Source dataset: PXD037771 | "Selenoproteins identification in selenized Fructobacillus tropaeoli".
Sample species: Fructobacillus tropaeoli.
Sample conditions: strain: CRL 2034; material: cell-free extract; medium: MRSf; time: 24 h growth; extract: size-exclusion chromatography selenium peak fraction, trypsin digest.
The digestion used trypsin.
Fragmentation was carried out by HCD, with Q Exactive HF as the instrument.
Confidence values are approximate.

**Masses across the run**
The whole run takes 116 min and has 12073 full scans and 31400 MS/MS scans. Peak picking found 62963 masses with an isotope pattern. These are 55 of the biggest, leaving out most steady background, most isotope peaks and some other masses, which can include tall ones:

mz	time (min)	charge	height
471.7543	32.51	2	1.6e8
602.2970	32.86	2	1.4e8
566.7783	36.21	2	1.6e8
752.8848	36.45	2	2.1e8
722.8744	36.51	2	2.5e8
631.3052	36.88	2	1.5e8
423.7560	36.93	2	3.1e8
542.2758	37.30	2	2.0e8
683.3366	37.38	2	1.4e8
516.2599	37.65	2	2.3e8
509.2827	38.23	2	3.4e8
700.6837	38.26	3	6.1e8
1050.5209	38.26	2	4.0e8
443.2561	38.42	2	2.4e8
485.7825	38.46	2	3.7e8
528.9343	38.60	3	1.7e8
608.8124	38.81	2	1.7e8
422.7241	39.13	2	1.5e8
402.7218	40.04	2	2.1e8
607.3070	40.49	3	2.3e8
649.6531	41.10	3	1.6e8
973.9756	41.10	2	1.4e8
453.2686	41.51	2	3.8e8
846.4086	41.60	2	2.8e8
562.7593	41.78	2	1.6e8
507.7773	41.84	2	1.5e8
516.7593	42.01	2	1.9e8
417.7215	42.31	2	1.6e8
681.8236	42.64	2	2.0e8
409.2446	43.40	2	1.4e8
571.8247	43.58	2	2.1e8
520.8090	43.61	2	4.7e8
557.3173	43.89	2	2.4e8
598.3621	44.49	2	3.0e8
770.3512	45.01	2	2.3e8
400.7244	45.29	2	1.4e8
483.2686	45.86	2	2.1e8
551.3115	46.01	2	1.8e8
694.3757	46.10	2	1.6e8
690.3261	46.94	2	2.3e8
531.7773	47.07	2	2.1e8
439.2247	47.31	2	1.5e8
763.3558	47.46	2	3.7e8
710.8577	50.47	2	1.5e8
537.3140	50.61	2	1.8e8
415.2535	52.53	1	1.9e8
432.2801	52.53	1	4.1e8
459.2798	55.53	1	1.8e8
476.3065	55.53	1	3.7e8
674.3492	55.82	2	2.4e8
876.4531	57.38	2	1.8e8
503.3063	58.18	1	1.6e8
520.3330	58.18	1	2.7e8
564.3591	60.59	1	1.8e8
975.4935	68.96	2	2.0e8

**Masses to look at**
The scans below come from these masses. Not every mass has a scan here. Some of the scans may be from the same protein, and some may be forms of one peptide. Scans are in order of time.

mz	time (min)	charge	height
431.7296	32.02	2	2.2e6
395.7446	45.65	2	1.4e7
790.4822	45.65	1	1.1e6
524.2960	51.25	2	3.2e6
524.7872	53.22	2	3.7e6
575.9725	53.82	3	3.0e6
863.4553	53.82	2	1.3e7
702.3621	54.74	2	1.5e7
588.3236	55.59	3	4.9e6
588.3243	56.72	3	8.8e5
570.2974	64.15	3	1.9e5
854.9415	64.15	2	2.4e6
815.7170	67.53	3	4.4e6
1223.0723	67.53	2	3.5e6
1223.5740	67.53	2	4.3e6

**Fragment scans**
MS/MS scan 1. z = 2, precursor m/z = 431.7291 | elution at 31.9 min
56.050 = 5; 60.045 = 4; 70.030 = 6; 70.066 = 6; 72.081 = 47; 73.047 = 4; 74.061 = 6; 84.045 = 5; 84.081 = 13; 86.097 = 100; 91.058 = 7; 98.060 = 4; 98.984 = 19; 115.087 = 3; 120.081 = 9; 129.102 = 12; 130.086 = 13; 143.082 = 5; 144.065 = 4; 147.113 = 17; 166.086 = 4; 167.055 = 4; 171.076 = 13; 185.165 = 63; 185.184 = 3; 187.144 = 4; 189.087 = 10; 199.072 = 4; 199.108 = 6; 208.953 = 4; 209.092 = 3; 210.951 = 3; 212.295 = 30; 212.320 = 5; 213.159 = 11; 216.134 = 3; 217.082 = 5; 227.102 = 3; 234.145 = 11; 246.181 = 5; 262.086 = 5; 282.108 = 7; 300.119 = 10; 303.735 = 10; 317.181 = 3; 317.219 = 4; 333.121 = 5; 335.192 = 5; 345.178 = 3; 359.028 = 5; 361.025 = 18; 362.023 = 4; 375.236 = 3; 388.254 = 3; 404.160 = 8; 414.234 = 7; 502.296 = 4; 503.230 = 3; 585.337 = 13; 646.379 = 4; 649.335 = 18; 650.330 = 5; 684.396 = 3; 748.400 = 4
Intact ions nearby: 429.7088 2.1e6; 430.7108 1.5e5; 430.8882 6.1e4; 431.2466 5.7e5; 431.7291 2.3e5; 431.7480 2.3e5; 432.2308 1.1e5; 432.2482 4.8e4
Proposed peptide: ESGITEVK
Certainty: 0.30
Runners-up: something unlisted (0.70)
Source protein: AcrR family (FTRO_0012870, A0A3F3H844), if the peptide is right
Assignments:
| m/z | ion |
|---|---|
| 147.113 | y1 |
| 246.181 | y2 |
| 646.379 | y6 |
| 217.082 | b2 |
| 129.102 | y1-H2O |
| 130.086 | y1-NH3 |
| 199.072 | b2-H2O |
| 189.087 | a2 |
| 60.045 | imm. S |
| 72.081 | imm. V |
| 74.061 | imm. T |
| 84.045 | imm. E-H2O |
| 84.081 | imm. K-NH3 |
| 86.097 | imm. L/I |

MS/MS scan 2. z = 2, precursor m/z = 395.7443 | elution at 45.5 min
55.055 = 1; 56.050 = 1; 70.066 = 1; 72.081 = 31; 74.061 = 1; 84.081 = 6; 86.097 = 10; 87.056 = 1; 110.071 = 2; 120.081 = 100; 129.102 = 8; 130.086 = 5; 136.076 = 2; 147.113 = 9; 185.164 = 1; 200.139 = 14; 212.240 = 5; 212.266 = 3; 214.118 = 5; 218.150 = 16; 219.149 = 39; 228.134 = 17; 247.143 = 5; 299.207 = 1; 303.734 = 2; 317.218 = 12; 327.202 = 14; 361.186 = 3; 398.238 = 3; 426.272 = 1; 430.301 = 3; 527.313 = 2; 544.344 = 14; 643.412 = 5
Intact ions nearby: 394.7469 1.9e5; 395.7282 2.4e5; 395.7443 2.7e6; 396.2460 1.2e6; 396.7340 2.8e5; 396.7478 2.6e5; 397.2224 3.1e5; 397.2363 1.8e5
Proposed peptide: FVNIVAK
Certainty: 0.99
Source protein: Leucine--tRNA ligase (leuS, A0ABN9YPF6)
Assignments:
| m/z | ion |
|---|---|
| 147.113 | y1 |
| 218.150 | y2 |
| 317.218 | y3 |
| 430.301 | y4 |
| 544.344 | y5 |
| 643.412 | y6 |
| 247.143 | b2 |
| 361.186 | b3 |
| 129.102 | y1-H2O |
| 130.086 | y1-NH3 |
| 200.139 | y2-H2O |
| 299.207 | y3-H2O |
| 527.313 | y5-NH3 |
| 219.149 | a2 |
| 214.118 | internal-VN |
| 228.134 | internal-NI |
| 327.202 | internal-VNI |
| 398.238 | internal-NIVA |
| 426.272 | internal-VNIV |
| 72.081 | imm. V |
| 84.081 | imm. K-NH3 |
| 86.097 | imm. L/I |
| 87.056 | imm. N |
| 120.081 | imm. F |

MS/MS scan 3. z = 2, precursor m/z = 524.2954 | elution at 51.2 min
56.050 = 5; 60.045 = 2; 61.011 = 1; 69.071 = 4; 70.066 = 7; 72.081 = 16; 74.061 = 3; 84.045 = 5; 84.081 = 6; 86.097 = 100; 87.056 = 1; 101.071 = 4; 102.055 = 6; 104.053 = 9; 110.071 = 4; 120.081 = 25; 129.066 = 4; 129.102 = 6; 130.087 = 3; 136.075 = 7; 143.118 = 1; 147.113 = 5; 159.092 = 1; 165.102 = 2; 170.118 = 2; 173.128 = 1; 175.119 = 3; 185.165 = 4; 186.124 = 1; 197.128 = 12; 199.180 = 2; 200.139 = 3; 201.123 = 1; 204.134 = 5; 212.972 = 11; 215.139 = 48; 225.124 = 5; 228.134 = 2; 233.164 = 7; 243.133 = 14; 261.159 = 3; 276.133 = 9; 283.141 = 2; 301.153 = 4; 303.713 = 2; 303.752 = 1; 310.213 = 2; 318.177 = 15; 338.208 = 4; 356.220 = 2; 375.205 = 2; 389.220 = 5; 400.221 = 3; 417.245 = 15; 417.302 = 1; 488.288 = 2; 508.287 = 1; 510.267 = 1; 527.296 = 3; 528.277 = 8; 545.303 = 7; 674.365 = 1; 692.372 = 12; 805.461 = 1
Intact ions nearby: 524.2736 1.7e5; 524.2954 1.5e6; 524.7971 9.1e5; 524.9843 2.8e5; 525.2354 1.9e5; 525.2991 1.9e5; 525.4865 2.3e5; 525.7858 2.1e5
Proposed peptide: EIIFQVNGK
Certainty: 0.99
Source protein: Leucine--tRNA ligase (leuS, A0ABN9YPF6)
Assignments:
| m/z | ion |
|---|---|
| 147.113 | y1 |
| 204.134 | y2 |
| 318.177 | y3 |
| 417.245 | y4 |
| 545.303 | y5 |
| 692.372 | y6 |
| 805.461 | y7 |
| 243.133 | b2 |
| 356.220 | b3 |
| 129.102 | y1-H2O |
| 130.087 | y1-NH3 |
| 186.124 | y2-H2O |
| 301.153 | y3-NH3 |
| 400.221 | y4-NH3 |
| 528.277 | y5-NH3 |
| 225.124 | b2-H2O |
| 338.208 | b3-H2O |
| 102.055 | a1 |
| 215.139 | a2 |
| 200.139 | internal-QV-CO |
| 228.134 | internal-QV |
| 233.164 | internal-IF-CO |
| 261.159 | internal-IF |
| 276.133 | internal-FQ |
| 375.205 | internal-FQV |
| 389.220 | internal-IFQ |
| 488.288 | internal-IFQV |
| 72.081 | imm. V |
| 84.045 | imm. E-H2O |
| 84.081 | imm. K-NH3 |
| 86.097 | imm. L/I |
| 87.056 | imm. N |
| 101.071 | imm. Q |
| 120.081 | imm. F |

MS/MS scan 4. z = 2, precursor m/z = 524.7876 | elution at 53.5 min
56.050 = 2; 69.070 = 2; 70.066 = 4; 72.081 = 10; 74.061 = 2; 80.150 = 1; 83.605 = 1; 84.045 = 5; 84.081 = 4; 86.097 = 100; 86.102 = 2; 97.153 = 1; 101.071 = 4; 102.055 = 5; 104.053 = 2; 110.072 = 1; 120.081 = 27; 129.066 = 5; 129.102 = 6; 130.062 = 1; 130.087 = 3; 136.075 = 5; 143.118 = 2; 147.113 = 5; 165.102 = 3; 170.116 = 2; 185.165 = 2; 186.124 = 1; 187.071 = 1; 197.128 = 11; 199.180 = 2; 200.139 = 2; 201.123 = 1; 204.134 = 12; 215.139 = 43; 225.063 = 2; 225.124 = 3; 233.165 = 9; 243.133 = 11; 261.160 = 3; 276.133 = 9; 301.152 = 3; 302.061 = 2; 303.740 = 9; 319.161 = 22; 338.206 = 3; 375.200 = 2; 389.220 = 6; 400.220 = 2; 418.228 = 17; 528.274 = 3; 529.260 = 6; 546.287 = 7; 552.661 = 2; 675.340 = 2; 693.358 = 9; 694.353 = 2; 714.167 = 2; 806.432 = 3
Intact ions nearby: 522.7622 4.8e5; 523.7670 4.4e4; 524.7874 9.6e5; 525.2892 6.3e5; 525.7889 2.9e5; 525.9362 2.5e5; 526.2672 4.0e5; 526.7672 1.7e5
Compared with scan 3, the neutral mass is about 0.98 Da heavier. Recurring here: that scan's b2, y1 and y2. Moved by the same mass: that scan's y3 to 319.161, y4 to 418.228, y5 to 546.287, y6 to 693.358, y7 to 806.432.
Proposed peptide: EIIFQVN[Deamidated]GK
Certainty: 0.99
Source protein: Leucine--tRNA ligase (leuS, A0ABN9YPF6)
Assignments:
| m/z | ion |
|---|---|
| 147.113 | y1 |
| 204.134 | y2 |
| 319.161 | y3 |
| 418.228 | y4 |
| 546.287 | y5 |
| 693.358 | y6 |
| 806.432 | y7 |
| 243.133 | b2 |
| 129.102 | y1-H2O |
| 130.087 | y1-NH3 |
| 186.124 | y2-H2O |
| 301.152 | y3-H2O |
| 400.220 | y4-H2O |
| 529.260 | y5-NH3 |
| 225.124 | b2-H2O |
| 338.206 | b3-H2O |
| 102.055 | a1 |
| 215.139 | a2 |
| 233.165 | internal-IF-CO |
| 261.160 | internal-IF |
| 276.133 | internal-FQ |
| 375.200 | internal-FQV |
| 389.220 | internal-IFQ |
| 72.081 | imm. V |
| 84.045 | imm. E-H2O |
| 84.081 | imm. K-NH3 |
| 86.097 | imm. L/I |
| 101.071 | imm. Q |
| 120.081 | imm. F |

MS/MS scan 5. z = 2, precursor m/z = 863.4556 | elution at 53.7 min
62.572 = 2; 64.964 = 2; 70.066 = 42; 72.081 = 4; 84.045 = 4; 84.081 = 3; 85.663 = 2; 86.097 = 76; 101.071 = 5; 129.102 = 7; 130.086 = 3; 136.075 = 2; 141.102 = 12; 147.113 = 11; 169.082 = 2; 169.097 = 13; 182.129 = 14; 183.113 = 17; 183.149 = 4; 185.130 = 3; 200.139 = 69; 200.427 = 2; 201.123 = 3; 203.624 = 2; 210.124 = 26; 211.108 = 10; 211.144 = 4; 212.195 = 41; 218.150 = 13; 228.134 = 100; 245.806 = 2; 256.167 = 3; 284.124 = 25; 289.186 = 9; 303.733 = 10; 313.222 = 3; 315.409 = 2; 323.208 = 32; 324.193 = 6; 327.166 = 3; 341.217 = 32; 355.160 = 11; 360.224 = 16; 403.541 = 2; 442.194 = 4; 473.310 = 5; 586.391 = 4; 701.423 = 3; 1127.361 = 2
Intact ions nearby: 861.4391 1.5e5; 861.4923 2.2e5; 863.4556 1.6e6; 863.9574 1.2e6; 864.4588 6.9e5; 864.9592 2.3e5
Proposed peptide: QVLPADASQDDLIAAAK
Certainty: 0.99
Source protein: Leucine--tRNA ligase (leuS, A0ABN9YPF6)
Assignments:
| m/z | ion |
|---|---|
| 147.113 | y1 |
| 218.150 | y2 |
| 289.186 | y3 |
| 360.224 | y4 |
| 473.310 | y5 |
| 586.391 | y6 |
| 701.423 | y7 |
| 228.134 | b2 |
| 341.217 | b3 |
| 129.102 | y1-H2O |
| 130.086 | y1-NH3 |
| 201.123 | y2-NH3 |
| 210.124 | b2-H2O |
| 211.108 | b2-NH3 |
| 323.208 | b3-H2O |
| 324.193 | b3-NH3 |
| 101.071 | a1 |
| 200.139 | a2 |
| 313.222 | a3 |
| 141.102 | internal-PA-CO |
| 169.097 | internal-PA |
| 183.149 | internal-LP-CO |
| 185.130 | internal-IA |
| 211.144 | internal-LP |
| 256.167 | internal-IAA |
| 284.124 | internal-PAD |
| 355.160 | internal-PADA |
| 442.194 | internal-PADAS |
| 70.066 | imm. P |
| 72.081 | imm. V |
| 84.045 | imm. Q-NH3 |
| 84.081 | imm. K-NH3 |
| 86.097 | imm. L/I |

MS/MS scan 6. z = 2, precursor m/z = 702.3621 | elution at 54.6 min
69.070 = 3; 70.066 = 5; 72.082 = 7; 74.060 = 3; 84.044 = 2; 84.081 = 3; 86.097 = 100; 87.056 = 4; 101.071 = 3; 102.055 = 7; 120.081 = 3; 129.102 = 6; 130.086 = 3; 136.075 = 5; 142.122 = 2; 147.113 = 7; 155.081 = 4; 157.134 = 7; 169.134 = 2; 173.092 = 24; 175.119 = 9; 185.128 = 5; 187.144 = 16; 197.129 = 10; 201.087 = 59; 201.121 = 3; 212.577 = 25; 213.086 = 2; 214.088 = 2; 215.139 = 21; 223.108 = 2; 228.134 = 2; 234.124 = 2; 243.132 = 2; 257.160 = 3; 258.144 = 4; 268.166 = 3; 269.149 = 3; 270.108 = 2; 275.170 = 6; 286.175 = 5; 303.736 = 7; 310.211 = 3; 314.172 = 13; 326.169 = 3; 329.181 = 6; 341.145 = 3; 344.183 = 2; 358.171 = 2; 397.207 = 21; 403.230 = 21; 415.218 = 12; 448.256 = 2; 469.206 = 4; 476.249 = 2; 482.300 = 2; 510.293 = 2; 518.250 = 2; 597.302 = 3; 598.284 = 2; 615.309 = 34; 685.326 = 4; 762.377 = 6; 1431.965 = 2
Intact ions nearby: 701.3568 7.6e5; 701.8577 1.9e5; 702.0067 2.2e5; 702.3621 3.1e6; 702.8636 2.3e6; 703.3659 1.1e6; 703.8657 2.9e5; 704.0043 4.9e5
Proposed peptide: AEITLNFPDGAQK
Certainty: 0.99
Source protein: Threonine--tRNA ligase (thrS, A0A3F3GWV5)
Assignments:
| m/z | ion |
|---|---|
| 147.113 | y1 |
| 275.170 | y2 |
| 403.230 | y4 |
| 518.250 | y5 |
| 615.309 | y6 |
| 762.377 | y7 |
| 201.087 | b2 |
| 314.172 | b3 |
| 415.218 | b4 |
| 129.102 | y1-H2O |
| 130.086 | y1-NH3 |
| 257.160 | y2-H2O |
| 258.144 | y2-NH3 |
| 329.181 | y3-NH3 |
| 597.302 | y6-H2O |
| 598.284 | y6-NH3 |
| 397.207 | b4-H2O |
| 510.293 | b5-H2O |
| 173.092 | a2 |
| 286.175 | a3 |
| 187.144 | internal-IT-CO |
| 197.129 | internal-IT-H2O |
| 213.086 | internal-PD |
| 215.139 | internal-IT |
| 228.134 | internal-LN |
| 243.132 | internal-EI |
| 270.108 | internal-PDG |
| 326.169 | internal-EIT-H2O |
| 341.145 | internal-PDGA |
| 344.183 | internal-EIT |
| 469.206 | internal-PDGAQ |
| 476.249 | internal-TLNF |
| 70.066 | imm. P |
| 74.060 | imm. T |
| 84.044 | imm. E-H2O |
| 84.081 | imm. K-NH3 |
| 86.097 | imm. L/I |
| 87.056 | imm. N |
| 101.071 | imm. Q |
| 102.055 | imm. E |
| 120.081 | imm. F |

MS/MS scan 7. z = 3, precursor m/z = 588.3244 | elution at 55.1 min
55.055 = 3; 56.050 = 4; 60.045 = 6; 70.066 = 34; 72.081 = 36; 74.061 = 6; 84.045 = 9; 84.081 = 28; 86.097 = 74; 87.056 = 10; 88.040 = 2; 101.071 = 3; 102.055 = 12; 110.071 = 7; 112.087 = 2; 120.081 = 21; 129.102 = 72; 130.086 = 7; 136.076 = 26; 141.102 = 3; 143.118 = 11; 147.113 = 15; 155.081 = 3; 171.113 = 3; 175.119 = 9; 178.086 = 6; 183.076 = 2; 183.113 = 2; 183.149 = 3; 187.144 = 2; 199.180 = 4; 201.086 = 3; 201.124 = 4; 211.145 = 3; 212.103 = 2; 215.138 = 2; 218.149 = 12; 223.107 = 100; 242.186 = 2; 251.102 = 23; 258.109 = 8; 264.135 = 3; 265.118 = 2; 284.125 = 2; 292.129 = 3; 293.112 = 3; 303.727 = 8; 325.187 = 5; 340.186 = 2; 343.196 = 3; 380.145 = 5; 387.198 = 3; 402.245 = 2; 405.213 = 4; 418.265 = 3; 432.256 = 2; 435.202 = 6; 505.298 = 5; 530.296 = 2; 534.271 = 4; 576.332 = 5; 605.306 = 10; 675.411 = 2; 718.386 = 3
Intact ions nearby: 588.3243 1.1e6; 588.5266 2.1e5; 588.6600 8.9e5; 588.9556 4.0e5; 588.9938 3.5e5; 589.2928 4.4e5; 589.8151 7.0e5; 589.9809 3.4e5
Proposed peptide: SYEAGIKPIEVASSIAK
Certainty: 0.99
Source protein: Threonine--tRNA ligase (thrS, A0A3F3GWV5)
Assignments:
| m/z | ion |
|---|---|
| 147.113 | y1 |
| 74.061 | y1^2+ |
| 218.149 | y2 |
| 418.265 | y4 |
| 505.298 | y5 |
| 576.332 | y6 |
| 251.102 | b2 |
| 380.145 | b3 |
| 129.102 | y1-H2O |
| 130.086 | y1-NH3 |
| 201.124 | y2-NH3 |
| 60.045 | a1 |
| 223.107 | a2 |
| 143.118 | internal-GI-CO |
| 171.113 | internal-GI |
| 183.076 | internal-EA-H2O |
| 183.149 | internal-PI-CO |
| 201.086 | internal-EA |
| 211.145 | internal-PI |
| 242.186 | internal-IK |
| 258.109 | internal-EAG |
| 265.118 | internal-YE-CO |
| 293.112 | internal-YE |
| 340.186 | internal-PIE |
| 70.066 | imm. P |
| 72.081 | imm. V |
| 84.045 | imm. E-H2O |
| 84.081 | imm. K-NH3 |
| 86.097 | imm. L/I |
| 102.055 | imm. E |
| 136.076 | imm. Y |

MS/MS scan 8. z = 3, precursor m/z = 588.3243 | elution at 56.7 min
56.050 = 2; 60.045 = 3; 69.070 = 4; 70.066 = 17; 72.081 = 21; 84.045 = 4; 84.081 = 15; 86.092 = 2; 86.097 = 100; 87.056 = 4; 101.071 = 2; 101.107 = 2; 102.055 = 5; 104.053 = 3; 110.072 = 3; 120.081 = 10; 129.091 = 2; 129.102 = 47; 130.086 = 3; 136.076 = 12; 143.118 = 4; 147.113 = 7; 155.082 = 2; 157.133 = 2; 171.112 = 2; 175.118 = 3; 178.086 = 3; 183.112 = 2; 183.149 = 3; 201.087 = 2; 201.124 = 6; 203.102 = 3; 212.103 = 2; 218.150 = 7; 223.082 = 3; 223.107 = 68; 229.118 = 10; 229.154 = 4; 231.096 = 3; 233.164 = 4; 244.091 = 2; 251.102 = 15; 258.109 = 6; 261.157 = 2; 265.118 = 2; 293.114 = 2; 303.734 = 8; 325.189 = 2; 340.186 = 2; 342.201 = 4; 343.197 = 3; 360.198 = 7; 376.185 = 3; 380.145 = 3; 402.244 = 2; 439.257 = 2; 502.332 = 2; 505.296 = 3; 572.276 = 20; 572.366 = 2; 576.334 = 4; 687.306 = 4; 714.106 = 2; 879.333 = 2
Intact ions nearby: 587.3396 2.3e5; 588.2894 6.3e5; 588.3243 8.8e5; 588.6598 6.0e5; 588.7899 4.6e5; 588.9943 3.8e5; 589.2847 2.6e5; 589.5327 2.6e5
Same precursor as scan 7, but 2 min later. The peaks in common include scan 7's b2, b3, y1, y2, y5 and y6.
Proposed peptide: SYEAGIKPIEVASSIAK
Certainty: 0.90
Source protein: Threonine--tRNA ligase (thrS, A0A3F3GWV5)
Assignments:
| m/z | ion |
|---|---|
| 147.113 | y1 |
| 218.150 | y2 |
| 505.296 | y5 |
| 576.334 | y6 |
| 251.102 | b2 |
| 380.145 | b3 |
| 129.102 | y1-H2O |
| 130.086 | y1-NH3 |
| 201.124 | y2-NH3 |
| 60.045 | a1 |
| 223.107 | a2 |
| 143.118 | internal-GI-CO |
| 171.112 | internal-GI |
| 201.087 | internal-EA |
| 229.118 | internal-EV |
| 258.109 | internal-EAG |
| 265.118 | internal-YE-CO |
| 293.114 | internal-YE |
| 340.186 | internal-PIE |
| 342.201 | internal-IEV |
| 439.257 | internal-PIEV |
| 70.066 | imm. P |
| 72.081 | imm. V |
| 84.045 | imm. E-H2O |
| 84.081 | imm. K-NH3 |
| 86.097 | imm. L/I |
| 101.107 | imm. K |
| 102.055 | imm. E |
| 136.076 | imm. Y |

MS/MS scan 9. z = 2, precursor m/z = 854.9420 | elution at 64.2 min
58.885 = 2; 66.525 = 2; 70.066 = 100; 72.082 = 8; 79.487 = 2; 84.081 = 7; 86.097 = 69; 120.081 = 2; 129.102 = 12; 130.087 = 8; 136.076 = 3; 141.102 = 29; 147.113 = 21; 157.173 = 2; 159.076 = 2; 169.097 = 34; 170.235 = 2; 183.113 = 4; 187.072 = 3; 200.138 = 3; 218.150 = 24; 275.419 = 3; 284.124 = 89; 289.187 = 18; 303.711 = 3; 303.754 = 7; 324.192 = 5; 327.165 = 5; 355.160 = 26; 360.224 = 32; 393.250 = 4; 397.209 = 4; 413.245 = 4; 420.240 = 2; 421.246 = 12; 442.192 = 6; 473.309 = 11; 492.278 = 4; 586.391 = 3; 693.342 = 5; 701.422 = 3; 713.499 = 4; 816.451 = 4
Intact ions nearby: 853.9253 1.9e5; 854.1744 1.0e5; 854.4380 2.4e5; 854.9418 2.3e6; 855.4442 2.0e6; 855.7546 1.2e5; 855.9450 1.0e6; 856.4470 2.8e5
Relative to scan 5, this peptide measures about 17.03 Da lighter. Shared peaks include that scan's y1, y2, y3, y4, y5, y6 and y7. Shifted by that mass: scan 5's b3 to 324.192.
Proposed peptide: [Gln->pyro-Glu]-QVLPADASQDDLIAAAK
Certainty: 0.99
Source protein: Leucine--tRNA ligase (leuS, A0ABN9YPF6)
Assignments:
| m/z | ion |
|---|---|
| 147.113 | y1 |
| 218.150 | y2 |
| 289.187 | y3 |
| 360.224 | y4 |
| 473.309 | y5 |
| 586.391 | y6 |
| 701.422 | y7 |
| 816.451 | y8 |
| 693.342 | y14^2+ |
| 324.192 | b3 |
| 421.246 | b4 |
| 492.278 | b5 |
| 129.102 | y1-H2O |
| 130.087 | y1-NH3 |
| 200.138 | y2-H2O |
| 183.113 | a2 |
| 393.250 | a4 |
| 141.102 | internal-PA-CO |
| 159.076 | internal-AS |
| 169.097 | internal-PA |
| 187.072 | internal-AD |
| 284.124 | internal-PAD |
| 355.160 | internal-PADA |
| 397.209 | internal-LPAD |
| 442.192 | internal-PADAS |
| 70.066 | imm. P |
| 72.082 | imm. V |
| 84.081 | imm. K-NH3 |
| 86.097 | imm. L/I |

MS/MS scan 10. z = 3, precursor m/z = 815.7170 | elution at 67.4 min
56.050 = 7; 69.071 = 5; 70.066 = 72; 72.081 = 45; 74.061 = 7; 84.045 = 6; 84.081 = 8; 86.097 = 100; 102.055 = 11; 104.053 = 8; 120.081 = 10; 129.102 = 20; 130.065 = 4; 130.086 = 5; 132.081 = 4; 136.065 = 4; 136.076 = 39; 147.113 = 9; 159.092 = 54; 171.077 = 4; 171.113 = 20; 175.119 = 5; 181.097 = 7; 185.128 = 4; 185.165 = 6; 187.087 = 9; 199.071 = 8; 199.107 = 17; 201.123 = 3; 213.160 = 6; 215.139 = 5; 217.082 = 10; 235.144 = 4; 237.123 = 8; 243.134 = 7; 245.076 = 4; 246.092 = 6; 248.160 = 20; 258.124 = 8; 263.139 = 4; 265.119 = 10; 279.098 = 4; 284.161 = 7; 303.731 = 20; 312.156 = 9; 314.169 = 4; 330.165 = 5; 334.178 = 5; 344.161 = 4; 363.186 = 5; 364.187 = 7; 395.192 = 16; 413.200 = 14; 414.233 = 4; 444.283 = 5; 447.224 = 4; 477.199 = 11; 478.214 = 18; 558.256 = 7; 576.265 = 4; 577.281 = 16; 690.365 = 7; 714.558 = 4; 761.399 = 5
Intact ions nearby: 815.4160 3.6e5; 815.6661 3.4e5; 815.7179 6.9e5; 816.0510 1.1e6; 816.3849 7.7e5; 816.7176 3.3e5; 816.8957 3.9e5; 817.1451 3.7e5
Proposed peptide: ESITYVAWPTYDEEALVDDTK
Certainty: 0.90
Source protein: Leucine--tRNA ligase (leuS, A0ABN9YPF6)
Assignments:
| m/z | ion |
|---|---|
| 147.113 | y1 |
| 74.061 | y1^2+ |
| 248.160 | y2 |
| 363.186 | y3 |
| 478.214 | y4 |
| 577.281 | y5 |
| 690.365 | y6 |
| 761.399 | y7 |
| 217.082 | b2 |
| 330.165 | b3 |
| 129.102 | y1-H2O |
| 130.086 | y1-NH3 |
| 199.071 | b2-H2O |
| 312.156 | b3-H2O |
| 413.200 | b4-H2O |
| 576.265 | b5-H2O |
| 102.055 | a1 |
| 171.113 | internal-VA |
| 181.097 | internal-PT-H2O |
| 185.128 | internal-AL |
| 185.165 | internal-LV-CO |
| 199.107 | internal-PT |
| 201.123 | internal-SI |
| 213.160 | internal-LV |
| 215.139 | internal-IT |
| 235.144 | internal-YV-CO |
| 237.123 | internal-TY-CO |
| 245.076 | internal-DE |
| 258.124 | internal-AW |
| 263.139 | internal-YV |
| 265.119 | internal-TY |
| 279.098 | internal-YD |
| 314.169 | internal-EAL |
| 334.178 | internal-YVA |
| 364.187 | internal-TYV |
| 477.199 | internal-PTYD |
| 70.066 | imm. P |
| 72.081 | imm. V |
| 84.045 | imm. E-H2O |
| 84.081 | imm. K-NH3 |
| 86.097 | imm. L/I |
| 136.076 | imm. Y |
| 159.092 | imm. W |

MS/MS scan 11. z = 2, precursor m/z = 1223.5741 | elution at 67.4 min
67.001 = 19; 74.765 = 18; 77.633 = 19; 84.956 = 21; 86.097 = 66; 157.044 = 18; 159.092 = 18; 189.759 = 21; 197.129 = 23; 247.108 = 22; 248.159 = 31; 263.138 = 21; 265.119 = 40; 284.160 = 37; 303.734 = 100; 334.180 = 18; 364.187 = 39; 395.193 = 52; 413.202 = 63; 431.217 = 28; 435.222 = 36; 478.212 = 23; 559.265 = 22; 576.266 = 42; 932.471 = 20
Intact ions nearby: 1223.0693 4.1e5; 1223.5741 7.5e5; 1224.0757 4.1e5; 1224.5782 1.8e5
Proposed peptide: ESITYVAWPTYDEEALVDDTK picked at isotope +1
Certainty: 0.60
Runners-up: something unlisted (0.40)
Source protein: Leucine--tRNA ligase (leuS, A0ABN9YPF6), if the peptide is right
Assignments:
| m/z | ion |
|---|---|
| 248.159 | y2 |
| 478.212 | y4 |
| 431.217 | b4 |
| 559.265 | y5-H2O |
| 413.202 | b4-H2O |
| 576.266 | b5-H2O |
| 364.187 | internal-TYV |
| 435.222 | internal-TYVA |
| 86.097 | imm. L/I |
| 159.092 | imm. W |

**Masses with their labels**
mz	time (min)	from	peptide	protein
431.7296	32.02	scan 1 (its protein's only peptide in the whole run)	ESGITEVK (only a guess)	AcrR family (A0A3F3H844), if the peptide is right (rests on one peptide)
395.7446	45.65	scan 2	FVNIVAK	leuS
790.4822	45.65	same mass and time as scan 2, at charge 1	FVNIVAK	leuS
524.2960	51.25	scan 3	EIIFQVNGK	leuS
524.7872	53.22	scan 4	EIIFQVN[Deamidated]GK	leuS
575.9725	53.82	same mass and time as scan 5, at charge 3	QVLPADASQDDLIAAAK	leuS
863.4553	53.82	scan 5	QVLPADASQDDLIAAAK	leuS
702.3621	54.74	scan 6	AEITLNFPDGAQK	thrS
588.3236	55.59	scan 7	SYEAGIKPIEVASSIAK	thrS
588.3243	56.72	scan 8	SYEAGIKPIEVASSIAK	thrS
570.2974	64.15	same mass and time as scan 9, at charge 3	[Gln->pyro-Glu]-QVLPADASQDDLIAAAK	leuS
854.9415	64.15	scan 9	[Gln->pyro-Glu]-QVLPADASQDDLIAAAK	leuS
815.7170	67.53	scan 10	ESITYVAWPTYDEEALVDDTK	leuS
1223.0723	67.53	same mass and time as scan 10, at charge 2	ESITYVAWPTYDEEALVDDTK	leuS
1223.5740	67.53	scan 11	ESITYVAWPTYDEEALVDDTK picked at isotope +1 (uncertain)	leuS, if the peptide is right

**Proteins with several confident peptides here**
- Scans 2, 3, 4, 5, 9 and 10: 4 peptides of Leucine--tRNA ligase (leuS, A0ABN9YPF6). These scans cover residues 730-759, 764-780 and 804-810 of its 810 residues. Scan 11 may belong here too.
- Scans 6, 7 and 8: 2 peptides of Threonine--tRNA ligase (thrS, A0A3F3GWV5). These scans cover residues 2-31 of its 652 residues.